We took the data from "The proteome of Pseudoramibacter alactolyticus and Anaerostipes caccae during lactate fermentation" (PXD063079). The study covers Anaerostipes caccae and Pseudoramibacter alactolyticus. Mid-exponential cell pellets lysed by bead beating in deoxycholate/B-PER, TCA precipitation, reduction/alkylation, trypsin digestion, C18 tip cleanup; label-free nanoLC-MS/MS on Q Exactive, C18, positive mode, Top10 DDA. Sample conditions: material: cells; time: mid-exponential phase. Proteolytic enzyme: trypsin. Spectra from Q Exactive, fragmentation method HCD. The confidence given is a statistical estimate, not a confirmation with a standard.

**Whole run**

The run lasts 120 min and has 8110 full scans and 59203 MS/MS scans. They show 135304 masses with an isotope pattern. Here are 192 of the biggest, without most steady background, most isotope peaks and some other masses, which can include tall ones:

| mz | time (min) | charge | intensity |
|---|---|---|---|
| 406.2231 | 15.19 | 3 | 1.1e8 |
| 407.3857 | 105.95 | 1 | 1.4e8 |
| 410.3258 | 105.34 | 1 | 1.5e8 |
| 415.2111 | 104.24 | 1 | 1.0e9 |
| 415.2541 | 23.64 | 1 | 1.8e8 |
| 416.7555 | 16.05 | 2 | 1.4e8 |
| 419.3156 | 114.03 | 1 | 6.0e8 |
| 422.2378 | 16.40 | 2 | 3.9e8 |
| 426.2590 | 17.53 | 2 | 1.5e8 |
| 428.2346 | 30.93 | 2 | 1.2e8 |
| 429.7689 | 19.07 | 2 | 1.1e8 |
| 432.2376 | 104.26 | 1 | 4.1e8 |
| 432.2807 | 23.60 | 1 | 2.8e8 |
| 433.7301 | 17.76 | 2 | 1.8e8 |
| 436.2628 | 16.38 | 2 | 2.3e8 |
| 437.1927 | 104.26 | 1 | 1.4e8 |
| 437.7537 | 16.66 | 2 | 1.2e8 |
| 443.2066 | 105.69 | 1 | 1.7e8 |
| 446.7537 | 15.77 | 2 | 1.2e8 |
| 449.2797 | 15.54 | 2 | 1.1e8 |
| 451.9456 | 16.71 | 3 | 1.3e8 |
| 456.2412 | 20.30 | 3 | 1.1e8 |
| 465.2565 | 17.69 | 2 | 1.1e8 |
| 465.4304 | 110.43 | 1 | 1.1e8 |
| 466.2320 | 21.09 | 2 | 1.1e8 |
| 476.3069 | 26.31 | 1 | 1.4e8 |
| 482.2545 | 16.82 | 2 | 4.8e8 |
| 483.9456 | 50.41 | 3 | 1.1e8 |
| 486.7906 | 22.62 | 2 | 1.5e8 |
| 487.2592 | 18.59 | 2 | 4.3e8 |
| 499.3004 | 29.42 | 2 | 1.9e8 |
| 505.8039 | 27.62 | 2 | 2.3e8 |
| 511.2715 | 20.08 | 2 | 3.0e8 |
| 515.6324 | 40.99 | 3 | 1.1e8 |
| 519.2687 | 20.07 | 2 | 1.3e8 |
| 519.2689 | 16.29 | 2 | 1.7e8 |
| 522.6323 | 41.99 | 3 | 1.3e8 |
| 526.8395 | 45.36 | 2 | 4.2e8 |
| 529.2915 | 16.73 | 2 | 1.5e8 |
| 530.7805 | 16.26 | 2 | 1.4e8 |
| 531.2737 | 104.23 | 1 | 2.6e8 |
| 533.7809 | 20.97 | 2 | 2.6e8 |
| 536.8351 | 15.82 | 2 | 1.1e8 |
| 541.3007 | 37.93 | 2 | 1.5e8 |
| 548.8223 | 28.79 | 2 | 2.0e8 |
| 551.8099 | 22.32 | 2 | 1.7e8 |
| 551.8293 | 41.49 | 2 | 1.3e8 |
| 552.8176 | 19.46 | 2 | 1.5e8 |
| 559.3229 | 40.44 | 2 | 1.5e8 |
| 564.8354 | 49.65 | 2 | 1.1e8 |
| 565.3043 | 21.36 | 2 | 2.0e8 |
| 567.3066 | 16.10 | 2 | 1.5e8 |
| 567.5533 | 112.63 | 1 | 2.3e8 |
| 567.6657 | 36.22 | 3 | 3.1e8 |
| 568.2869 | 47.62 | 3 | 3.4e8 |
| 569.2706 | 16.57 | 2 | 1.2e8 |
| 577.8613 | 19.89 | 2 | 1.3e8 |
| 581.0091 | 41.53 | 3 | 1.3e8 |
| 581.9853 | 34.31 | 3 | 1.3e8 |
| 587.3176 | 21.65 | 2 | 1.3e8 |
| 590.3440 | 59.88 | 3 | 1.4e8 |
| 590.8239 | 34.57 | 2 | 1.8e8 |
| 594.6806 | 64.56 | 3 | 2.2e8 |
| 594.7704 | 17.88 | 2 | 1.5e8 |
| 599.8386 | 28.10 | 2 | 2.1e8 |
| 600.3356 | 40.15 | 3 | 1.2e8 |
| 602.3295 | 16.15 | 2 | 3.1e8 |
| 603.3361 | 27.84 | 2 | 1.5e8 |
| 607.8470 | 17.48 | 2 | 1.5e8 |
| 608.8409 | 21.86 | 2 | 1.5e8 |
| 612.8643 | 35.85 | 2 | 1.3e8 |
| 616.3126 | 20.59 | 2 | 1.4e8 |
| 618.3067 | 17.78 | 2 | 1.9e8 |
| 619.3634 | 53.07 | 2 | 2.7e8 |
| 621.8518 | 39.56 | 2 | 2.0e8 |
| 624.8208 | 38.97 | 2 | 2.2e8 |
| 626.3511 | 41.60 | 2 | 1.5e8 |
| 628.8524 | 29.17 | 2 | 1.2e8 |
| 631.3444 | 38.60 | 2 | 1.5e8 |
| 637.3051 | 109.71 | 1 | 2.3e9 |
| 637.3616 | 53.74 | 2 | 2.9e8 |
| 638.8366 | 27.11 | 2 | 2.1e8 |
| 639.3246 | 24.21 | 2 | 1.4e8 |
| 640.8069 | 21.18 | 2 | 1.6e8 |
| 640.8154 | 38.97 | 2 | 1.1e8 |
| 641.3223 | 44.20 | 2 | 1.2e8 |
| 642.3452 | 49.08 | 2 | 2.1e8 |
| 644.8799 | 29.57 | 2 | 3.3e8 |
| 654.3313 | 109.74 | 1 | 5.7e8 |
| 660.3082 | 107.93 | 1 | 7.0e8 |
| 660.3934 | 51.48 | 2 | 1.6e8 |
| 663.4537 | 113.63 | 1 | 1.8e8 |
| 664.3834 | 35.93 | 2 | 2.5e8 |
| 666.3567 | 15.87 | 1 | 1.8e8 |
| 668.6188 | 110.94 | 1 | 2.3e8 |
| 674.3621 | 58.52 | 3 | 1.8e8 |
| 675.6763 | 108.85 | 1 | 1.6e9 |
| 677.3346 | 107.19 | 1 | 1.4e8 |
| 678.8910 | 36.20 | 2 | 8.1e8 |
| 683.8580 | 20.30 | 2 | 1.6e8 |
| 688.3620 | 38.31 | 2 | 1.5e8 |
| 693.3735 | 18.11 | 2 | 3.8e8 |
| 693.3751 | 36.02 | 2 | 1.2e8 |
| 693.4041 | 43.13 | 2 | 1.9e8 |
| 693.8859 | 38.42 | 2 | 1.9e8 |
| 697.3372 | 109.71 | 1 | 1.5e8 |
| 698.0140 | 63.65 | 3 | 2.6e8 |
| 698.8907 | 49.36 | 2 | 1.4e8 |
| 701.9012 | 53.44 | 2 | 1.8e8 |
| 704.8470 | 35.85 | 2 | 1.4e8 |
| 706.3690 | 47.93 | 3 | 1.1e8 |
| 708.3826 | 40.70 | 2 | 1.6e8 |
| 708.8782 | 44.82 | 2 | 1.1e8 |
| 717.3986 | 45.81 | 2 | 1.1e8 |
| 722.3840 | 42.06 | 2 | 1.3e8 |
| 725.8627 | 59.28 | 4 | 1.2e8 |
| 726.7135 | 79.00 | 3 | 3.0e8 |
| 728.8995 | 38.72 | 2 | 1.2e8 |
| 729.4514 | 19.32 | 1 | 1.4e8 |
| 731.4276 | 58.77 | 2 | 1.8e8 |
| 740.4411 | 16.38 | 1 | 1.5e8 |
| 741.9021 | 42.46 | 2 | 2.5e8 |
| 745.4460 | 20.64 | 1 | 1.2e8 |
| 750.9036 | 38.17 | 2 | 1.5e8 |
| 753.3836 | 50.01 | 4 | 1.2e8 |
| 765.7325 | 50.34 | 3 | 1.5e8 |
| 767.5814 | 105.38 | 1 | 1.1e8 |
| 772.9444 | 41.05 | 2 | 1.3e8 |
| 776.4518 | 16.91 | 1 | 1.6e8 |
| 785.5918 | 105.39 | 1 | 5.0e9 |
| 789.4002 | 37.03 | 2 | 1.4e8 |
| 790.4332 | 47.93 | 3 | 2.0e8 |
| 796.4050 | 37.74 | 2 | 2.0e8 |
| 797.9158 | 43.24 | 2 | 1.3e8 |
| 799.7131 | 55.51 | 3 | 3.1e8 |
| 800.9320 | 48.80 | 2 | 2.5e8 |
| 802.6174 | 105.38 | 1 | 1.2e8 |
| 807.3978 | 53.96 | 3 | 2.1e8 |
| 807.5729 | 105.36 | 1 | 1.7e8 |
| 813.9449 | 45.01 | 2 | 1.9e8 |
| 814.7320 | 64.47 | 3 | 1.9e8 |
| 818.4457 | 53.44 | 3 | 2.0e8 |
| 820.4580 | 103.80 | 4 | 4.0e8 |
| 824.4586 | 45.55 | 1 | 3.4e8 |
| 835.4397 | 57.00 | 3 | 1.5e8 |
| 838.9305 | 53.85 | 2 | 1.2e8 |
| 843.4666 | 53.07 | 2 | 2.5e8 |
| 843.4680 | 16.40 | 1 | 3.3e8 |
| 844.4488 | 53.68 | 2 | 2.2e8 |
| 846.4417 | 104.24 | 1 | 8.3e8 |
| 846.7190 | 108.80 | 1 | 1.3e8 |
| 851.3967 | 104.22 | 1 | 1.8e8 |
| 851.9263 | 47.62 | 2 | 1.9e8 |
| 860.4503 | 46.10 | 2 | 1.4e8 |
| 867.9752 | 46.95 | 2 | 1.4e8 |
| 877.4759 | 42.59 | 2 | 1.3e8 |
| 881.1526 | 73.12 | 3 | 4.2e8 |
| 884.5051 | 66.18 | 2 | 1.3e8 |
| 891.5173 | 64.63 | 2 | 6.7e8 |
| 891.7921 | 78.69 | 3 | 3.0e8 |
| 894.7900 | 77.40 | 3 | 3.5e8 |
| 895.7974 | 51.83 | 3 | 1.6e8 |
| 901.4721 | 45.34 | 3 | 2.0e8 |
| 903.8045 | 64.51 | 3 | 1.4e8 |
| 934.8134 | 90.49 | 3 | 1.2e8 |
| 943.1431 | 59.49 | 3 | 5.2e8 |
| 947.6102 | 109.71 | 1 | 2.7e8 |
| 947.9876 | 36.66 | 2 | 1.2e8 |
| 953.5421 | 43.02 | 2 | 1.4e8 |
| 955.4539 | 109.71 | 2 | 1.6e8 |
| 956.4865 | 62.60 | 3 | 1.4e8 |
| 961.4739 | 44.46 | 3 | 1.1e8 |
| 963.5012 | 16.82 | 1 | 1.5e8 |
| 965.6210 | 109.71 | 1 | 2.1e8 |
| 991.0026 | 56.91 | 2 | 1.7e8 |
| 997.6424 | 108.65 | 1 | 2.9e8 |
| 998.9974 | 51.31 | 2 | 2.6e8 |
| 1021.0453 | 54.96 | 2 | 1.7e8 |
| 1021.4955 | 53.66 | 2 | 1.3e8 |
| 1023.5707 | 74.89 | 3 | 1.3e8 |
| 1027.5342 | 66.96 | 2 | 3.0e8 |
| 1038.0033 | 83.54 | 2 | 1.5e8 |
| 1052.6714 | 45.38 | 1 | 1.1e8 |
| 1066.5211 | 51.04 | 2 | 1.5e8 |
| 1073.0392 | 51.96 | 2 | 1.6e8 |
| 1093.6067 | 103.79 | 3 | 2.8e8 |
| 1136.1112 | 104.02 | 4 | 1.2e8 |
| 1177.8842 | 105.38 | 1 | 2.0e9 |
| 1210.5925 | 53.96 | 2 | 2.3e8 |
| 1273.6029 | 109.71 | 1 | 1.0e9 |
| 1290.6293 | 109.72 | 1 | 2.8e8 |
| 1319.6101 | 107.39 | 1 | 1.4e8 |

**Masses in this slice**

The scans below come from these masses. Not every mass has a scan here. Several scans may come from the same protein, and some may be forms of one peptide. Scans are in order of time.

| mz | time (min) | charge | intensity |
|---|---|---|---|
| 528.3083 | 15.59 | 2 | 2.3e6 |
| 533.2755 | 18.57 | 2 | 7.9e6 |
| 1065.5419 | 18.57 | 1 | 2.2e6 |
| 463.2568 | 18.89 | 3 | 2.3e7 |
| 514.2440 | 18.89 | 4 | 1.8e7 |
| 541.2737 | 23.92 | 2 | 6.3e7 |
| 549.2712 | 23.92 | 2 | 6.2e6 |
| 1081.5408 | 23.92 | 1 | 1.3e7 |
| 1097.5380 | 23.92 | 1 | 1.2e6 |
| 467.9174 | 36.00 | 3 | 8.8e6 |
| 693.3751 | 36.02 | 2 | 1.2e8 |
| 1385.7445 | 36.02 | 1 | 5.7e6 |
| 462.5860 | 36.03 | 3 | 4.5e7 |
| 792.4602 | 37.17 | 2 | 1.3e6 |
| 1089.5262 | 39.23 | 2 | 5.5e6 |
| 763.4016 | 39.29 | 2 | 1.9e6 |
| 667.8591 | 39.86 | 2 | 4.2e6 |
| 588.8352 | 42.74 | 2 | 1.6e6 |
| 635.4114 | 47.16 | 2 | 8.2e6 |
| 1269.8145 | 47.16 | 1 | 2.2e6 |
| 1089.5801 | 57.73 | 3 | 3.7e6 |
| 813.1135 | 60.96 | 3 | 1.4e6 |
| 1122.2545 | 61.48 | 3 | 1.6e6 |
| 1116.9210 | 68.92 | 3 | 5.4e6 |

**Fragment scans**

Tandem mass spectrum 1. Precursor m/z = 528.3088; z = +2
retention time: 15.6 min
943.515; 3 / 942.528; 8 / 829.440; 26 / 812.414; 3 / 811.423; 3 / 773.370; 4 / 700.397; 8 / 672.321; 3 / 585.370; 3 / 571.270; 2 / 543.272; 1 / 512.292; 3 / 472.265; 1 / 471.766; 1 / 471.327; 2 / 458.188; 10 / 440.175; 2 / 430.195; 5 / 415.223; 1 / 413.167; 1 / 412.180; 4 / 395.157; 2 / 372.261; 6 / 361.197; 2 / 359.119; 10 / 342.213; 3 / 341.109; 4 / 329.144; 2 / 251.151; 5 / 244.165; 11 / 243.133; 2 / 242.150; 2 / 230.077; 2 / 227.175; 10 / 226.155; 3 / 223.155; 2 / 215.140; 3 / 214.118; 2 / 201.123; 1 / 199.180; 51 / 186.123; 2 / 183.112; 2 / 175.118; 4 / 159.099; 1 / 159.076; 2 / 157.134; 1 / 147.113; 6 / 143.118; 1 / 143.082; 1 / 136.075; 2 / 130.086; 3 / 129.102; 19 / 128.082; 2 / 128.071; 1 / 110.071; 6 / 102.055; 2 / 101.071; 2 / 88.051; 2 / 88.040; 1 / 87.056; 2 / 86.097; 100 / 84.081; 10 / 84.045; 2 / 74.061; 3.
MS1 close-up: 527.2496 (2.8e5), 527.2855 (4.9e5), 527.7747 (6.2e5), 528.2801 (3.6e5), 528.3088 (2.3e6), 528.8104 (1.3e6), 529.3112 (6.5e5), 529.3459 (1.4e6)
Assignments: 84.045: imm(E-H2O) | 84.081: imm(K-NH3) | 86.097: imm(L/I) | 87.056: imm(N) | 88.040: imm(D) | 102.055: imm(E) | 129.102: y1-H2O | 130.086: y1-NH3 | 147.113: y1 | 186.123: internal-NV-CO | 199.180: a2 | 214.118: internal-NV | 215.140: internal-IE-CO | 226.155: y2-H2O | 227.175: b2 | 230.077: internal-DN | 243.133: internal-IE | 244.165: y2 | 329.144: internal-DNV | 341.109: internal-EDN-H2O | 342.213: internal-NVK | 359.119: internal-EDN | 372.261: y3 | 415.223: y7 2+ | 458.188: internal-EDNV | 471.327: y4 | 471.766: y8 2+ | 472.265: y8 2+ 13C | 585.370: y5 | 700.397: y6 | 811.423: y7-H2O | 812.414: y7-NH3 | 829.440: y7 | 942.528: y8
Suggested sequence: IIEDNVKPK
Estimated probability: 99%
From: Putative indolepyruvate ferredoxin oxidoreductase, beta subunit (HMP0721_0622, E6MF39)

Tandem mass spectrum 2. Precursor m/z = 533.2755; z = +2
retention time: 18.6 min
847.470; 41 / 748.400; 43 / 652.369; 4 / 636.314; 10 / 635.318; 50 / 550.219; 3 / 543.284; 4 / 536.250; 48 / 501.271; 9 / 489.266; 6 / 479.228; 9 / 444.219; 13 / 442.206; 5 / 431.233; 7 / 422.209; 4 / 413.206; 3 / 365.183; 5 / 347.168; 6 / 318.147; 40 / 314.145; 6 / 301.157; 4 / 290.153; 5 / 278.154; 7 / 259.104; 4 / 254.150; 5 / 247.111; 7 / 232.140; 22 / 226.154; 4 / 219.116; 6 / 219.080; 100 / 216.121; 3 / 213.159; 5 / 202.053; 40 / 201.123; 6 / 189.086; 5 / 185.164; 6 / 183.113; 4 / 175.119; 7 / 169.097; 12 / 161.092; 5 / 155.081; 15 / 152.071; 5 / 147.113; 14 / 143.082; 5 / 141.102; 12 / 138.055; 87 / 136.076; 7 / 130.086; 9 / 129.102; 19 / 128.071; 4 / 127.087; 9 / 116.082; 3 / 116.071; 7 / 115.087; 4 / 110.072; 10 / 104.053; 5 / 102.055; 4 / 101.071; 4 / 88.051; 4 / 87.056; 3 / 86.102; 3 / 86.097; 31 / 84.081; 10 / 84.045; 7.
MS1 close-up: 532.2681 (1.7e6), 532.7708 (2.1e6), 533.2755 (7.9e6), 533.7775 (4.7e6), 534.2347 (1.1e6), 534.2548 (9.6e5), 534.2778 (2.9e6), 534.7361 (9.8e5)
Assignments: 84.081: imm(K-NH3) | 86.097: imm(L/I) | 104.053: imm(M) | 129.102: y1-H2O | 130.086: y1-NH3 | 147.113: y1 | 155.081: b2-CH4SO | 185.164: internal-VL-CO | 213.159: internal-VL | 219.080: b2 | 219.116: internal-M(ox)V-CO | 247.111: internal-M(ox)V | 254.150: b3-CH4SO | 259.104: internal-GGGS | 278.154: y2 | 290.153: a3 | 318.147: b3 | 365.183: y3 | 422.209: y4 | 431.233: b4 | 479.228: y5 | 536.250: y6 | 635.318: y7 | 748.400: y8 | 847.470: y9
Suggested sequence: AM(ox)VLVGGGSMK
Estimated probability: 99%
From: Alcohol dehydrogenase, iron-dependent (HMP0721_2053, E6MJ68)

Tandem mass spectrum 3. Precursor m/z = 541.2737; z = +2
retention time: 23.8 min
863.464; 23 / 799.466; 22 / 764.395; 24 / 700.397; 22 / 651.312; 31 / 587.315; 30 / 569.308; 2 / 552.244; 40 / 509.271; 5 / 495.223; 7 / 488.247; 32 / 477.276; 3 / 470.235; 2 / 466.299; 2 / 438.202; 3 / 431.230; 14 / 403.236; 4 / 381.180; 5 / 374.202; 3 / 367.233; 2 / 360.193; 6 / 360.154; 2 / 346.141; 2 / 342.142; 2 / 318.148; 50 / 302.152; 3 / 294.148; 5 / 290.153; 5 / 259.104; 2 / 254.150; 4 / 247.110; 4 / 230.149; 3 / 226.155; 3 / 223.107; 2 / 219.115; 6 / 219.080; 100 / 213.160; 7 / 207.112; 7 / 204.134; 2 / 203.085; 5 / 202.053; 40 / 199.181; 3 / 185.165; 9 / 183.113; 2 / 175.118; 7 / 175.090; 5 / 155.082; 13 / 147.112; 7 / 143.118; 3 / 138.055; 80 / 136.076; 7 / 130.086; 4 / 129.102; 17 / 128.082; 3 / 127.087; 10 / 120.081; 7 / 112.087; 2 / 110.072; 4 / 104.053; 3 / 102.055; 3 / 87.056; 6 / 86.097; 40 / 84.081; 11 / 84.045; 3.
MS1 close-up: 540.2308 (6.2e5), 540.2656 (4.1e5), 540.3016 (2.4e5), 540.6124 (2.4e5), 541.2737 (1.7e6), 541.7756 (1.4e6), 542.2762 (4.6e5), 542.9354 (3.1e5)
Compared with scan 2, this peptide measures about 16.00 Da heavier. Recurring here: that scan's b2, b3, b4 and y1. Moved by the same mass: that scan's y2 to 294.148, y3 to 381.180, y4 to 438.202, y5 to 495.223, y6 to 552.244.
Assignments: 84.081: imm(K-NH3) | 86.097: imm(L/I) | 104.053: imm(M) | 129.102: y1-H2O | 130.086: y1-NH3 | 147.112: y1 | 155.082: b2-CH4SO | 185.165: internal-VL-CO | 213.160: internal-VL | 219.080: b2 | 219.115: internal-M(ox)V-CO | 230.149: y2-CH4SO | 247.110: internal-M(ox)V | 254.150: b3-CH4SO | 259.104: internal-GGGS | 290.153: a3 | 294.148: y2 | 318.148: b3 | 360.193: internal-M(ox)VL | 367.233: b4-CH4SO | 374.202: y4-CH4SO | 381.180: y3 | 403.236: a4 | 431.230: b4 | 438.202: y4 | 466.299: b5-CH4SO | 488.247: y6-CH4SO | 495.223: y5 | 509.271: p-CH4SO 2+ | 552.244: y6 | 569.308: b6-H2O | 587.315: y7-CH4SO | 651.312: y7 | 700.397: y8-CH4SO | 764.395: y8 | 799.466: y9-CH4SO | 863.464: y9
Suggested sequence: AM(ox)VLVGGGSM(ox)K
Estimated probability: 99%
From: Alcohol dehydrogenase, iron-dependent (HMP0721_2053, E6MJ68)

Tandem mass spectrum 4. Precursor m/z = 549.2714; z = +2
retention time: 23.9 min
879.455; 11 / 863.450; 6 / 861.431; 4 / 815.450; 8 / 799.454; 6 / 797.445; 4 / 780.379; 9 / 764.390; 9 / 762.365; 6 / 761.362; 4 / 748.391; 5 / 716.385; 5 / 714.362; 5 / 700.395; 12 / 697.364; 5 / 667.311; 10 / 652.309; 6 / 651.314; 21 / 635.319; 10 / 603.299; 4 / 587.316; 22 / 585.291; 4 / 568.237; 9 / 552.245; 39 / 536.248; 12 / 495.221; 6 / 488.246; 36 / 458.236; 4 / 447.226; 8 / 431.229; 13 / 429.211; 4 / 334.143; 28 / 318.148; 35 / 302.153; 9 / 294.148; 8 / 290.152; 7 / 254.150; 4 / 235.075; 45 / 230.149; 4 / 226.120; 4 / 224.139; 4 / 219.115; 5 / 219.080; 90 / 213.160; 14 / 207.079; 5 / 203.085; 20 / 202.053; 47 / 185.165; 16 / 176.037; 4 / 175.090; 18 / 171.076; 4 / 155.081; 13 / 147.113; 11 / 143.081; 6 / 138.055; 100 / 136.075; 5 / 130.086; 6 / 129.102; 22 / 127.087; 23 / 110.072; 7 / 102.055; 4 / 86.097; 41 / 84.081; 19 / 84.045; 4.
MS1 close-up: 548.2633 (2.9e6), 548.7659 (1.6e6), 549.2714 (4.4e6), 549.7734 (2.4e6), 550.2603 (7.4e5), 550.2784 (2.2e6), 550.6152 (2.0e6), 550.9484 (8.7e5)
Against scan 3, this peptide measures about 16.00 Da heavier. Recurring here: that scan's y1, y2, y5, y6, y7 and y8. Moved by the same mass: scan 3's b2 to 235.075, b3 to 334.143, b4 to 447.226.
Assignments: 84.081: imm(K-NH3) | 86.097: imm(L/I) | 129.102: y1-H2O | 130.086: y1-NH3 | 147.113: y1 | 207.079: a2 | 230.149: y2-CH4SO | 235.075: b2 | 294.148: y2 | 334.143: b3 | 429.211: b4-H2O | 447.226: b4 | 488.246: y6-CH4SO | 495.221: y5 | 552.245: y6 | 587.316: y7-CH4SO | 651.314: y7 | 700.395: y8-CH4SO | 764.390: y8
Suggested sequence: AM(diox)VLVGGGSM(ox)K
Estimated probability: 85%
From: Alcohol dehydrogenase, iron-dependent (HMP0721_2053, E6MJ68)

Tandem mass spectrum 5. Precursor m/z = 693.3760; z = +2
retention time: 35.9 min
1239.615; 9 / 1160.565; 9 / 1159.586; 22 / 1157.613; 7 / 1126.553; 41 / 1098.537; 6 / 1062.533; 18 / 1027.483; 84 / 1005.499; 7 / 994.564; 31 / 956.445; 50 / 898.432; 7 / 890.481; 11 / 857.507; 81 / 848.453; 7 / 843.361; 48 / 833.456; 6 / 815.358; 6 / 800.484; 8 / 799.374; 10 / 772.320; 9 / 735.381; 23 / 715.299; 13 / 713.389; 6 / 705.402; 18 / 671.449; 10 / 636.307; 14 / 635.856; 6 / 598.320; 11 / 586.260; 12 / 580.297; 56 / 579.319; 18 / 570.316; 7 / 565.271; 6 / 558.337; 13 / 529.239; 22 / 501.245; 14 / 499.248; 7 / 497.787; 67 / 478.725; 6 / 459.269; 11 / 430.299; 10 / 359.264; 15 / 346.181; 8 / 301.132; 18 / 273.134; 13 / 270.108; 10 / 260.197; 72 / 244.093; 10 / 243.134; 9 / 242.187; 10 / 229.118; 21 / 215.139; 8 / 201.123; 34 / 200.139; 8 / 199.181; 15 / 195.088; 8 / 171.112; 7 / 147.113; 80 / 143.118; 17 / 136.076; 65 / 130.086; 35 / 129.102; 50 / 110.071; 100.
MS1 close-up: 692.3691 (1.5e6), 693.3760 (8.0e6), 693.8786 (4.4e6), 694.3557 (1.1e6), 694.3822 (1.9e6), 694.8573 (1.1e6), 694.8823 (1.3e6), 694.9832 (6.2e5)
Assignments: 110.071: imm(H) | 129.102: y1-H2O | 130.086: y1-NH3 | 136.076: imm(Y) | 143.118: internal-AV-CO | 147.113: y1 | 171.112: internal-AV | 195.088: internal-HG | 201.123: a2 | 229.118: b2 | 242.187: y2-H2O | 244.093: internal-GEG | 260.197: y2 | 359.264: y3 | 430.299: y4 | 478.725: b9 2+ | 497.787: y10 2+ | 501.245: a4 | 529.239: b4 | 570.316: y11-H2O 2+ | 579.319: y11 2+ | 586.260: b5 | 635.856: y12 2+ | 671.449: y7 | 715.299: b6 | 772.320: b7 | 800.484: y8 | 843.361: b8 | 857.507: y9 | 956.445: b9 | 994.564: y10 | 1027.483: b10 | 1126.553: b11 | 1157.613: y11
Suggested sequence: DLYHGEGALAVLK
Estimated probability: 99%
From: Alcohol dehydrogenase, iron-dependent (HMP0721_2053, E6MJ68)

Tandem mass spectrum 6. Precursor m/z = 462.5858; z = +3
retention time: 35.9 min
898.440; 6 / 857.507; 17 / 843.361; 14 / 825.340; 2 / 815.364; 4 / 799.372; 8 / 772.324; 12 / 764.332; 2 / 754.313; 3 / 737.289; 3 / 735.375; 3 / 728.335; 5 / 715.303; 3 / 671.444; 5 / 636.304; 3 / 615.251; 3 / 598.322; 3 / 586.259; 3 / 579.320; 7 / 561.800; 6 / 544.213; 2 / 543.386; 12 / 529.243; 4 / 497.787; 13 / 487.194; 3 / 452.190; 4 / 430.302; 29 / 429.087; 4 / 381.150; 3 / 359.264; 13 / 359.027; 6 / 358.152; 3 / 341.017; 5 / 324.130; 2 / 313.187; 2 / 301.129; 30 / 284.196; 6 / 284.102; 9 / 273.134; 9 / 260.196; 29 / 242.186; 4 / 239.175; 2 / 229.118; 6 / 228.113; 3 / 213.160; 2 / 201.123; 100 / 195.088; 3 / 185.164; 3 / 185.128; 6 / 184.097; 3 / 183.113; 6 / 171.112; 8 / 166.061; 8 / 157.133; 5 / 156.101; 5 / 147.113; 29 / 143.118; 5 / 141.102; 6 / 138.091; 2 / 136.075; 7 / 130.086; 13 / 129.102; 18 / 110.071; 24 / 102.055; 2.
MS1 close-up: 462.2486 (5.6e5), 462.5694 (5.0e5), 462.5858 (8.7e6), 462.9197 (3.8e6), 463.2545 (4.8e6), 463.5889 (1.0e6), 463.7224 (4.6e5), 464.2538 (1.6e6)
Same neutral mass as scan 5, at another charge and at about the same time. Shared peaks include scan 5's y1, y2, y3, y4, y7, y9, y10 2+ and y11 2+.
Assignments: 102.055: imm(E) | 110.071: imm(H) | 129.102: y1-H2O | 130.086: y1-NH3 | 136.075: imm(Y) | 143.118: internal-AV-CO | 147.113: y1 | 157.133: internal-AL-CO | 171.112: internal-AV | 185.128: internal-AL | 185.164: internal-VL-CO | 195.088: internal-HG | 201.123: a2 | 213.160: internal-VL | 229.118: b2 | 242.186: y2-H2O | 260.196: y2 | 273.134: internal-YH-CO | 284.196: internal-LAV | 301.129: internal-YH | 313.187: internal-GALA | 324.130: internal-HGE | 358.152: b6 2+ | 359.264: y3 | 381.150: internal-HGEG | 430.302: y4 | 487.194: internal-YHGE | 497.787: y10 2+ | 529.243: b4 | 543.386: y5 | 579.320: y11 2+ | 586.259: b5 | 671.444: y7 | 715.303: b6 | 754.313: b7-H2O | 772.324: b7 | 815.364: a8 | 843.361: b8 | 857.507: y9
Suggested sequence: DLYHGEGALAVLK
Estimated probability: 99%
From: Alcohol dehydrogenase, iron-dependent (HMP0721_2053, E6MJ68)

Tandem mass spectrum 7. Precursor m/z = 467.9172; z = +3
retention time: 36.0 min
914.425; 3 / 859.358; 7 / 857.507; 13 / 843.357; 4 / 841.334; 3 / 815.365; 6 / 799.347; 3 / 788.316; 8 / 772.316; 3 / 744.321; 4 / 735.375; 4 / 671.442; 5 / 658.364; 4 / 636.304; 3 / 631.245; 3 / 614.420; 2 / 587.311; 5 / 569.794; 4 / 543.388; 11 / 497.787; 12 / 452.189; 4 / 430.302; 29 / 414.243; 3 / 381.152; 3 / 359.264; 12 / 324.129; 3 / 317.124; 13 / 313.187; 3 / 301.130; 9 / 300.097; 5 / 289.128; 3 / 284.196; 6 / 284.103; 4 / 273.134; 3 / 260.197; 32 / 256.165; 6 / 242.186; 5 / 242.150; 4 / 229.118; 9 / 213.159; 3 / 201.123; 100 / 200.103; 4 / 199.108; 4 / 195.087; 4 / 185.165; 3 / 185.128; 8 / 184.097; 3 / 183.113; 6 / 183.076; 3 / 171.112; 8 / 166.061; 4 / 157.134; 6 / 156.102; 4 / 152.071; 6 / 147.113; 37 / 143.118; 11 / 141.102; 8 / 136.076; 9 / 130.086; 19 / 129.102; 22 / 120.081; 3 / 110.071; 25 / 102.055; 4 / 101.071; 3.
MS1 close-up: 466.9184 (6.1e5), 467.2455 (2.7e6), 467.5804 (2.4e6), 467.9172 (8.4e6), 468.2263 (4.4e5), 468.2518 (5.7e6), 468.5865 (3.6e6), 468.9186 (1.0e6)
Assignments: 102.055: imm(E) | 110.071: imm(H) | 129.102: y1-H2O | 130.086: y1-NH3 | 136.076: imm(Y) | 143.118: internal-AV-CO | 147.113: y1 | 157.134: internal-AL-CO | 171.112: internal-AV | 185.128: internal-AL | 185.165: internal-VL-CO | 201.123: a2 | 213.159: internal-VL | 229.118: b2 | 242.150: internal-GAL | 242.186: y2-H2O | 256.165: internal-ALA | 260.197: y2 | 284.196: internal-LAV | 289.128: internal-YH(ox)-CO | 313.187: internal-GALA | 317.124: internal-YH(ox) | 359.264: y3 | 430.302: y4 | 543.388: y5 | 587.311: y11 2+ | 614.420: y6 | 671.442: y7 | 788.316: b7 | 857.507: y9 | 859.358: b8
Suggested sequence: DLYH(ox)GEGALAVLK
Estimated probability: 40%
From: Alcohol dehydrogenase, iron-dependent (HMP0721_2053, E6MJ68), if the peptide is right

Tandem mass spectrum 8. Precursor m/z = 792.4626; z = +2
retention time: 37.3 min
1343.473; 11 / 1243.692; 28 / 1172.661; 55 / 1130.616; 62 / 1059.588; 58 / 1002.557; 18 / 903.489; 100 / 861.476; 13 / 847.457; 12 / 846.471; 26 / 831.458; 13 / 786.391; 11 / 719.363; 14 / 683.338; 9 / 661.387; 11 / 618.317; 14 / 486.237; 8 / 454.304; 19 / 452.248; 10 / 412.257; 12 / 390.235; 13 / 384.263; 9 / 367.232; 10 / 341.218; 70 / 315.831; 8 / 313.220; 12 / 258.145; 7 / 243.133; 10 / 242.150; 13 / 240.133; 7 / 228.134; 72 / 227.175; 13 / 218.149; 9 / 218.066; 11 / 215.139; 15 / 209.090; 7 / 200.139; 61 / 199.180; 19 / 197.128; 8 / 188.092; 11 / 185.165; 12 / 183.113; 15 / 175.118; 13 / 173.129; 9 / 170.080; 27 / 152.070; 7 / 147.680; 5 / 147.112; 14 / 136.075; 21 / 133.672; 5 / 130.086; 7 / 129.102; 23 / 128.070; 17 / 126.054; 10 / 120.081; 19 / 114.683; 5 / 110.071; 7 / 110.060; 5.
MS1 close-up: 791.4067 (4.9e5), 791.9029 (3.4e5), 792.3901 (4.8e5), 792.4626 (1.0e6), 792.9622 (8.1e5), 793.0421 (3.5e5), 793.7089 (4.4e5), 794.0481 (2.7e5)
Assignments: 129.102: y1-H2O | 130.086: y1-NH3 | 147.112: y1 | 197.128: internal-TI-H2O | 199.180: internal-IL-CO | 200.139: a2 | 215.139: internal-TI | 218.149: y2 | 227.175: internal-IL | 228.134: b2 | 242.150: internal-LAG | 313.220: a3 | 341.218: b3 | 390.235: y4 | 452.248: y10 2+ | 454.304: b4 | 661.387: y7 | 846.471: y9 | 903.489: y10 | 1002.557: y11 | 1059.588: y12 | 1130.616: y13 | 1243.692: y14
Suggested sequence: NILLAGVGGQGTITAAK
Estimated probability: 99%
From: Putative indolepyruvate ferredoxin oxidoreductase, beta subunit (HMP0721_0622, E6MF39)

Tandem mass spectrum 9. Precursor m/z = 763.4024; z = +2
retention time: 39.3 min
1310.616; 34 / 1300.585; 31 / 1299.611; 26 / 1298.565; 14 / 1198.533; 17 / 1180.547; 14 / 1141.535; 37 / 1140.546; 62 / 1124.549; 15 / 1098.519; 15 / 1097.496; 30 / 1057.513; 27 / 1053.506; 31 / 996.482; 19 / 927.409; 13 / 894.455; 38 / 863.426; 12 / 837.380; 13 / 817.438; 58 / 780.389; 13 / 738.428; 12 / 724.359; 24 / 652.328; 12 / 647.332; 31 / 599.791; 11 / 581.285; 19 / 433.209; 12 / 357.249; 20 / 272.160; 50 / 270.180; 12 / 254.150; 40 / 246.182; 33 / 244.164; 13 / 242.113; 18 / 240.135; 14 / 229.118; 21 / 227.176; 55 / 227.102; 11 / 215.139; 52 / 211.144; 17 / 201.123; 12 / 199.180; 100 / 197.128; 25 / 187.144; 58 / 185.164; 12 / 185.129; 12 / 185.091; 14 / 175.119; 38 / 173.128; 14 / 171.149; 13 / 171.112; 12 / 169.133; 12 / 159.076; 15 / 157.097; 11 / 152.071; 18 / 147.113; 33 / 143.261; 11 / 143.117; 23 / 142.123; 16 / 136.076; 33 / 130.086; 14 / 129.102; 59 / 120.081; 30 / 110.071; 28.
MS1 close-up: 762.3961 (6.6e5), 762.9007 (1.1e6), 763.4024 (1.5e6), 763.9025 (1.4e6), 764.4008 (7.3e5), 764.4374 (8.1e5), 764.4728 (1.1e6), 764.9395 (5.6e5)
Assignments: 129.102: y1-H2O | 130.086: y1-NH3 | 136.076: imm(Y) | 147.113: y1 | 199.180: a2 | 227.176: b2 | 246.182: y2 | 254.150: internal-TGL-H2O | 272.160: internal-TGL | 581.285: y5 | 599.791: y11 2+ | 652.328: y6 | 780.389: y7 | 863.426: y8-CH4SO | 927.409: y8 | 1180.547: y11-H2O | 1299.611: y12
Suggested sequence: LLTTGLM(ox)QAGYDVK
Estimated probability: 90%
From: Putative indolepyruvate ferredoxin oxidoreductase, beta subunit (HMP0721_0622, E6MF39)

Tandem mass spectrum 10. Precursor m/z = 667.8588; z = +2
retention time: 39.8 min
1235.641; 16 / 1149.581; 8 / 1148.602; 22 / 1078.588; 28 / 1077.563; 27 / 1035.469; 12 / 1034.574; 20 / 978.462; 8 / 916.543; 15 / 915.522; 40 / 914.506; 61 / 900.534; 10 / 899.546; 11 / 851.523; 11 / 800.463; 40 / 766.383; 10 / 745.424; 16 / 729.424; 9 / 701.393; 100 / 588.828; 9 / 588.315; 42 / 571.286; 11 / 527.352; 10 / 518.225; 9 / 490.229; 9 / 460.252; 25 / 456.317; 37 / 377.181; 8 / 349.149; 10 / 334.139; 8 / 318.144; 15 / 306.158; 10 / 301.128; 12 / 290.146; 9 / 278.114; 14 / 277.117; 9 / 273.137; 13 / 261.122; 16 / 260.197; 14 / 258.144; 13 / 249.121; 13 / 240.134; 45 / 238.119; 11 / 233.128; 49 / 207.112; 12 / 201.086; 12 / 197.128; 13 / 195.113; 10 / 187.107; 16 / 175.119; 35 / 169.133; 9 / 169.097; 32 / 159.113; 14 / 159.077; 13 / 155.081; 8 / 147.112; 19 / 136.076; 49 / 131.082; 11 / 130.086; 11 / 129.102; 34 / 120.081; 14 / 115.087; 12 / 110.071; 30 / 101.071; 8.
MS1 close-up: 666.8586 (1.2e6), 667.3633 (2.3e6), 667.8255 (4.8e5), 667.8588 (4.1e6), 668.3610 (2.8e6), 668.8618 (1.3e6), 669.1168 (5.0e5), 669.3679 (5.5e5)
Assignments: 101.071: imm(Q) | 131.082: internal-SA-CO | 136.076: imm(Y) | 159.077: internal-SA | 159.113: a2 | 169.097: b2-H2O | 175.119: y1 | 187.107: b2 | 240.134: b3-H2O | 258.144: b3 | 278.114: internal-YN | 290.146: y2 | 349.149: internal-AYN | 377.181: internal-YNV | 460.252: y4 | 518.225: b5-NH3 | 571.286: y5-NH3 | 588.315: y5 | 701.393: y6 | 800.463: y7 | 914.506: y8 | 1077.563: y9 | 1148.602: y10 | 1235.641: y11
Suggested sequence: VSAYNVLQAVDR
Estimated probability: 99%
From: D-alanine--D-alanine ligase (ddl, E6MIC9)

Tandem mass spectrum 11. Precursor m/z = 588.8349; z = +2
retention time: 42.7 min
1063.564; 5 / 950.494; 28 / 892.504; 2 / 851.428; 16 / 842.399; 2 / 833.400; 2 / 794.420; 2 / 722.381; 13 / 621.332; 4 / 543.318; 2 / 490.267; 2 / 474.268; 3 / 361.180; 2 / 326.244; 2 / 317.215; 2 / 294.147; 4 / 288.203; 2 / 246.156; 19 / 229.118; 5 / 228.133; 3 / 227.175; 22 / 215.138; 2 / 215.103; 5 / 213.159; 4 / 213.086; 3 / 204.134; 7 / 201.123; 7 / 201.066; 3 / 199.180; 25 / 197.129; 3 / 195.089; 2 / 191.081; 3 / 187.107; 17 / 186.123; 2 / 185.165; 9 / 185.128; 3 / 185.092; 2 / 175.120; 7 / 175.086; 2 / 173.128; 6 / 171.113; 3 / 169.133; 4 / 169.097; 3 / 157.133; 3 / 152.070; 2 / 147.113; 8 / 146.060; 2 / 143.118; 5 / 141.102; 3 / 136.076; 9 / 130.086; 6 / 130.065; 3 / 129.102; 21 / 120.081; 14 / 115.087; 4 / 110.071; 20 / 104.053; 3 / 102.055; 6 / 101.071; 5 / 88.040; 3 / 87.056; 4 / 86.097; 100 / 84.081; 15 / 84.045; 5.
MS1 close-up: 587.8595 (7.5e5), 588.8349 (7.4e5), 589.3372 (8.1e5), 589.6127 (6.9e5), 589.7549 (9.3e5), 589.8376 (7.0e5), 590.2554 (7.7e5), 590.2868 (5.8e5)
Assignments: 84.045: imm(E-H2O) | 86.097: imm(L/I) | 88.040: imm(D) | 102.055: imm(E) | 120.081: imm(F) | 175.120: y1 | 185.165: internal-LV-CO | 199.180: a2 | 201.123: internal-VE-CO | 213.159: internal-LV | 227.175: b2 | 229.118: internal-VE | 246.156: y2 | 326.244: b3 | 361.180: y3 | 474.268: y4 | 621.332: y5 | 722.381: y6 | 851.428: y7 | 950.494: y8 | 1063.564: y9
Suggested sequence: ILVETFIDAR
Estimated probability: 99%
From: D-alanine--D-alanine ligase (ddl, E6MIC9)

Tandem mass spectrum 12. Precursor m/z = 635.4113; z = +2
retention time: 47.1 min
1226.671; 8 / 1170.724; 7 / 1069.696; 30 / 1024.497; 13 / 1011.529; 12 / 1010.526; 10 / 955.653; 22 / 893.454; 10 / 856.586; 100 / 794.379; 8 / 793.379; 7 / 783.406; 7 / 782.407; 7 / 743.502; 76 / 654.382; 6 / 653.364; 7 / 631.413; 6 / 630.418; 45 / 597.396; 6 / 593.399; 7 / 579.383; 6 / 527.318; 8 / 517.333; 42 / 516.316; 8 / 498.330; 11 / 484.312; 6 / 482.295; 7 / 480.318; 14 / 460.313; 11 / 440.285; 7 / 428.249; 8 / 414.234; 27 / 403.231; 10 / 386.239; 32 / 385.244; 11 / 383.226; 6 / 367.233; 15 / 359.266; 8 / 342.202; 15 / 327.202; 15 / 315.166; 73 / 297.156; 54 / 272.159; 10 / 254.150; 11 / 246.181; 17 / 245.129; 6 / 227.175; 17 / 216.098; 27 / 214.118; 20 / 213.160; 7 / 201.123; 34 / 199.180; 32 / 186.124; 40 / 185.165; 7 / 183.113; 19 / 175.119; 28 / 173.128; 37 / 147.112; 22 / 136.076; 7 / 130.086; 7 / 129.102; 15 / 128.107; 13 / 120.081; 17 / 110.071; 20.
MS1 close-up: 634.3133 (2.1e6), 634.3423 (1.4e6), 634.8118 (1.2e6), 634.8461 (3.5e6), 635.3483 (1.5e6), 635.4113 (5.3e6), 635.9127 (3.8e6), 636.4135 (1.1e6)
Assignments: 129.102: y1-H2O | 130.086: y1-NH3 | 147.112: y1 | 173.128: a2 | 183.113: b2-H2O | 185.165: internal-VI-CO | 186.124: internal-NV-CO | 199.180: internal-IL-CO | 201.123: b2 | 213.160: internal-VI | 214.118: internal-NV | 216.098: internal-TN | 227.175: internal-IL | 246.181: y2 | 254.150: internal-LGT-H2O | 272.159: internal-LGT | 297.156: b3-H2O | 315.166: b3 | 327.202: internal-NVI | 359.266: y3 | 385.244: internal-LLGT | 386.239: a4 | 414.234: b4 | 428.249: internal-TNVI | 440.285: internal-NVIL | 460.313: y4 | 517.333: y5 | 527.318: b5 | 630.418: y6 | 743.502: y7 | 856.586: y8 | 955.653: y9 | 1069.696: y10
Suggested sequence: VTNVILLGTIVK
Estimated probability: 99%
From: Putative indolepyruvate ferredoxin oxidoreductase, beta subunit (HMP0721_0622, E6MF39)

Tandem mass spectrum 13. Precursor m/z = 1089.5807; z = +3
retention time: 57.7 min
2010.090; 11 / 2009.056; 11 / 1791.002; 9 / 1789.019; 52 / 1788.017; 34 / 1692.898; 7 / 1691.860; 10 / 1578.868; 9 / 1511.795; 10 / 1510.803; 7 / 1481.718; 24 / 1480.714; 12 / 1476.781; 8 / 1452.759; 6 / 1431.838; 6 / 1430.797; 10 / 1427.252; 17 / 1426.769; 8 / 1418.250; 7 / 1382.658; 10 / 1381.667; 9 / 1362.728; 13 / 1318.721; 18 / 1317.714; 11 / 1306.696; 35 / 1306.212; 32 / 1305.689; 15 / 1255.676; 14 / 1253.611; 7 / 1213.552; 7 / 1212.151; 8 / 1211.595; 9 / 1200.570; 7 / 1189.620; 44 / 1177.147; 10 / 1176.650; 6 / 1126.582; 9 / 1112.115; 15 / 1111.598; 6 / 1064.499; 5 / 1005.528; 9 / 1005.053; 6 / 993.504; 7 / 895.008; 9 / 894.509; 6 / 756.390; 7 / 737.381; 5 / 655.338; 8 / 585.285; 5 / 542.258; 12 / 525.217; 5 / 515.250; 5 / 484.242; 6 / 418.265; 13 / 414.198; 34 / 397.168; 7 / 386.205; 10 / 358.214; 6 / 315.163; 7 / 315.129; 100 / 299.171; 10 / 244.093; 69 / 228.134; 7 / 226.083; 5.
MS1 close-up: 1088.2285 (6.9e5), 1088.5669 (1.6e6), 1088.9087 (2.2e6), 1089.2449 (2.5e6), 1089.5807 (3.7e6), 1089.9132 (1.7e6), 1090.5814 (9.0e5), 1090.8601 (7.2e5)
Assignments: 226.083: b2-H2O | 228.134: internal-VQ | 244.093: b2 | 299.171: internal-QAV | 315.129: b3 | 358.214: internal-PLF | 386.205: a4 | 397.168: b4-NH3 | 414.198: b4 | 418.265: y4 | 542.258: b5 | 655.338: b6 | 756.390: b7 | 894.509: y17 2+ | 895.008: y17 2+ 13C | 993.504: y10 | 1111.598: y21 2+ | 1189.620: y12 | 1305.689: y25 2+ | 1317.714: y13 | 1318.721: y13 13C | 1430.797: y14 | 1452.759: b28 2+ | 1788.017: y17 | 1789.019: y17 13C
Suggested sequence: DQAVQITSAETLGYPLFIKPVNMGSSVGITK isolated at M+2
Estimated probability: 90%
From: D-alanine--D-alanine ligase (ddl, E6MIC9)

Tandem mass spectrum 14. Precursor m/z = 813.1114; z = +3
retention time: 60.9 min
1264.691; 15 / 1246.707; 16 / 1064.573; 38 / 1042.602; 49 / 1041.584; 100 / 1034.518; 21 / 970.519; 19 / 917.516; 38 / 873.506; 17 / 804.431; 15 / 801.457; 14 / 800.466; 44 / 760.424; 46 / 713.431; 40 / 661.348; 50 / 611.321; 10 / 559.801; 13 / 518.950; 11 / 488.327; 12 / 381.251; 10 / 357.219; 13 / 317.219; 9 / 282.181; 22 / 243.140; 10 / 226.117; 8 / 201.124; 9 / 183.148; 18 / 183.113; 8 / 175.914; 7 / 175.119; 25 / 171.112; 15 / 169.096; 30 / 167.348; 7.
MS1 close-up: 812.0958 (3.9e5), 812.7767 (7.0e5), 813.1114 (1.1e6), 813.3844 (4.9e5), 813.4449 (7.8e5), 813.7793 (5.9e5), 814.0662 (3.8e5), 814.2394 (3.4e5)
Assignments: 169.096: internal-PA | 171.112: b2 | 183.113: internal-LS-H2O | 201.124: internal-LS | 282.181: internal-PAI | 381.251: internal-PAIV | 661.348: y7 | 760.424: y8 | 804.431: b8 | 873.506: y9 | 917.516: b9 | 1041.584: y11 | 1064.573: b10 | 1246.707: b12-H2O | 1264.691: b12
Suggested sequence: GIYGIKGDLFLSMPAIVGASGIEK isolated at M+1
Estimated probability: 90%
From: L-lactate dehydrogenase (ldh, E6MHG5)

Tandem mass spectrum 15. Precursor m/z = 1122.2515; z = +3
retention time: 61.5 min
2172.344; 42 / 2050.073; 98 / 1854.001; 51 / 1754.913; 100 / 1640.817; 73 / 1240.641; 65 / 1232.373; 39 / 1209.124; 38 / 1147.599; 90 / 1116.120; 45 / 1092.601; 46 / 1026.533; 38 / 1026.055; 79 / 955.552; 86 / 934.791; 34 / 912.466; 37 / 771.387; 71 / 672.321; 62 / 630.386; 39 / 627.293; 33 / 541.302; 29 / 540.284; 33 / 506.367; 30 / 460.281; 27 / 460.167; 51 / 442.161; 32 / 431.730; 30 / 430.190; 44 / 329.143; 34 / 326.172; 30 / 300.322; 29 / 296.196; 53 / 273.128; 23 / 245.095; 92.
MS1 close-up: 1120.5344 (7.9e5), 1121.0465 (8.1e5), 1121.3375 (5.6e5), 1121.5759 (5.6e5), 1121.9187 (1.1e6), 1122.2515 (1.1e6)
Assignments: 296.196: internal-PVV | 326.172: internal-PDI | 460.167: internal-NDTE | 460.281: y4 | 541.302: b5 | 630.386: y6 | 771.387: b7 | 955.552: y9 | 1092.601: y10 | 1147.599: y21 2+ | 1240.641: y22 2+ | 1754.913: y16 | 1854.001: y17 | 2050.073: y19
Suggested sequence: VIVNDTEIWPM(ox)PVVIGQ(deam)AEYHPDILGELAK isolated at M+1
Estimated probability: 90%
From: Putative indolepyruvate ferredoxin oxidoreductase, beta subunit (HMP0721_0622, E6MF39)

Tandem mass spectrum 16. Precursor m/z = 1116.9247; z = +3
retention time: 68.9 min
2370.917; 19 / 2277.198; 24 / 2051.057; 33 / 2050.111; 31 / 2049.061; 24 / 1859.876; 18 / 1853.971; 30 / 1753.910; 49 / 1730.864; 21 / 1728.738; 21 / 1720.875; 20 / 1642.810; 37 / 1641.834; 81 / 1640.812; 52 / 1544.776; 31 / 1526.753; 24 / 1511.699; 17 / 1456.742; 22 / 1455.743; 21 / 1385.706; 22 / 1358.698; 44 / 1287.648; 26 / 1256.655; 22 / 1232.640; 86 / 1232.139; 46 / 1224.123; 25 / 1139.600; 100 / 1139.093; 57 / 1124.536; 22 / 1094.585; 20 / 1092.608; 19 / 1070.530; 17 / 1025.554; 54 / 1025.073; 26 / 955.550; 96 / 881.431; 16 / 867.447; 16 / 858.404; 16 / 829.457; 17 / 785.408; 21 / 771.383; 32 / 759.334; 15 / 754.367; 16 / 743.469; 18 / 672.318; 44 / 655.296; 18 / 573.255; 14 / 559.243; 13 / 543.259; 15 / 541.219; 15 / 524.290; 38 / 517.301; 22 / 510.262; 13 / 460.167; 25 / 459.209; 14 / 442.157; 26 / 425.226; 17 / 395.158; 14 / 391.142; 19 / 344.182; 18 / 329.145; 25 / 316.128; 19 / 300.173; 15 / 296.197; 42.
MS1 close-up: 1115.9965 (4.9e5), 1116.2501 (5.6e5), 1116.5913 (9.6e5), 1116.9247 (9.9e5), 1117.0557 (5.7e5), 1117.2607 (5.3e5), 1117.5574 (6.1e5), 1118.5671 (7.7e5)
Assignments: 296.197: internal-PVV | 329.145: internal-VND | 344.182: internal-TEI | 459.209: internal-DTEI | 460.167: internal-NDTE | 517.301: y5 | 524.290: internal-PMPVV | 743.469: y7 | 754.367: b7-NH3 | 771.383: b7 | 867.447: b8-NH3 | 955.550: y9 | 1025.073: y19 2+ | 1092.608: y10 | 1139.093: y21 2+ | 1139.600: y21 2+ 13C | 1232.139: y22 2+ | 1232.640: y22 2+ 13C | 1455.743: y13 | 1456.742: y13 13C | 1640.812: y15 | 1753.910: y16 | 2049.061: y19 | 2277.198: y21
Suggested sequence: VIVNDTEIWPMPVVIGQAEYHPDILGELAK isolated at M+2
Estimated probability: 90%
From: Putative indolepyruvate ferredoxin oxidoreductase, beta subunit (HMP0721_0622, E6MF39)

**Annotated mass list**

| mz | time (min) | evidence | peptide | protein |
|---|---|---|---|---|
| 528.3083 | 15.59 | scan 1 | IIEDNVKPK | Putative indolepyruvate ferredoxin oxidoreductase, beta subunit (E6MF39) |
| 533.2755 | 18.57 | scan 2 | AM(ox)VLVGGGSMK | Alcohol dehydrogenase, iron-dependent (E6MJ68) |
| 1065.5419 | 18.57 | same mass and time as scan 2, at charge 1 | AM(ox)VLVGGGSMK | Alcohol dehydrogenase, iron-dependent (E6MJ68) |
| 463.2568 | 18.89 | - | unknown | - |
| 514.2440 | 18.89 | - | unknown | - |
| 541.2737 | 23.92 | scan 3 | AM(ox)VLVGGGSM(ox)K | Alcohol dehydrogenase, iron-dependent (E6MJ68) |
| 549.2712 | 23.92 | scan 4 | AM(diox)VLVGGGSM(ox)K | Alcohol dehydrogenase, iron-dependent (E6MJ68) |
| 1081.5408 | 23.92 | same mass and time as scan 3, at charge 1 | AM(ox)VLVGGGSM(ox)K | Alcohol dehydrogenase, iron-dependent (E6MJ68) |
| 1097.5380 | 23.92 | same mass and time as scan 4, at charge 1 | AM(diox)VLVGGGSM(ox)K | Alcohol dehydrogenase, iron-dependent (E6MJ68) |
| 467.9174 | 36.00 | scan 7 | DLYH(ox)GEGALAVLK (only a guess) | Alcohol dehydrogenase, iron-dependent (E6MJ68), if the peptide is right |
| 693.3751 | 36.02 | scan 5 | DLYHGEGALAVLK | Alcohol dehydrogenase, iron-dependent (E6MJ68) |
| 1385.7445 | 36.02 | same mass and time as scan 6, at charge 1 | DLYHGEGALAVLK | Alcohol dehydrogenase, iron-dependent (E6MJ68) |
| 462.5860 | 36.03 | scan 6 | DLYHGEGALAVLK | Alcohol dehydrogenase, iron-dependent (E6MJ68) |
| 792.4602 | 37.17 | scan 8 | NILLAGVGGQGTITAAK | Putative indolepyruvate ferredoxin oxidoreductase, beta subunit (E6MF39) |
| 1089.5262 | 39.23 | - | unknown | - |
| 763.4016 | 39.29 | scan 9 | LLTTGLM(ox)QAGYDVK | Putative indolepyruvate ferredoxin oxidoreductase, beta subunit (E6MF39) |
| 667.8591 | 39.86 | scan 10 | VSAYNVLQAVDR | ddl |
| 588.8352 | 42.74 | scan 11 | ILVETFIDAR | ddl |
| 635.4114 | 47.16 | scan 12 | VTNVILLGTIVK | Putative indolepyruvate ferredoxin oxidoreductase, beta subunit (E6MF39) |
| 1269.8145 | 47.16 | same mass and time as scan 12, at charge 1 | VTNVILLGTIVK | Putative indolepyruvate ferredoxin oxidoreductase, beta subunit (E6MF39) |
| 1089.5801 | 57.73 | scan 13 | DQAVQITSAETLGYPLFIKPVNMGSSVGITK isolated at M+2 | ddl |
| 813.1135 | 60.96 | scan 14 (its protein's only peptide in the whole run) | GIYGIKGDLFLSMPAIVGASGIEK isolated at M+1 | ldh (rests on one peptide) |
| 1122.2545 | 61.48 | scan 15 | VIVNDTEIWPM(ox)PVVIGQ(deam)AEYHPDILGELAK isolated at M+1 | Putative indolepyruvate ferredoxin oxidoreductase, beta subunit (E6MF39) |
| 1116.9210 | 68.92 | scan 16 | VIVNDTEIWPMPVVIGQAEYHPDILGELAK isolated at M+2 | Putative indolepyruvate ferredoxin oxidoreductase, beta subunit (E6MF39) |

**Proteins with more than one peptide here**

- Scans 1, 8, 9, 12, 15 and 16: 5 peptides of Putative indolepyruvate ferredoxin oxidoreductase, beta subunit (HMP0721_0622, E6MF39). These scans cover residues 8-38, 96-125, 146-157 and 169-177 of its 199 residues.
- Scans 2, 3, 4, 5 and 6: 2 peptides of Alcohol dehydrogenase, iron-dependent (HMP0721_2053, E6MJ68). These scans cover residues 19-31 and 38-48 of its 413 residues. Scan 7 may belong here too.
- Scans 10, 11 and 13: 3 peptides of D-alanine--D-alanine ligase (ddl, E6MIC9). These scans cover residues 23-34, 157-187 and 208-217 of its 353 residues.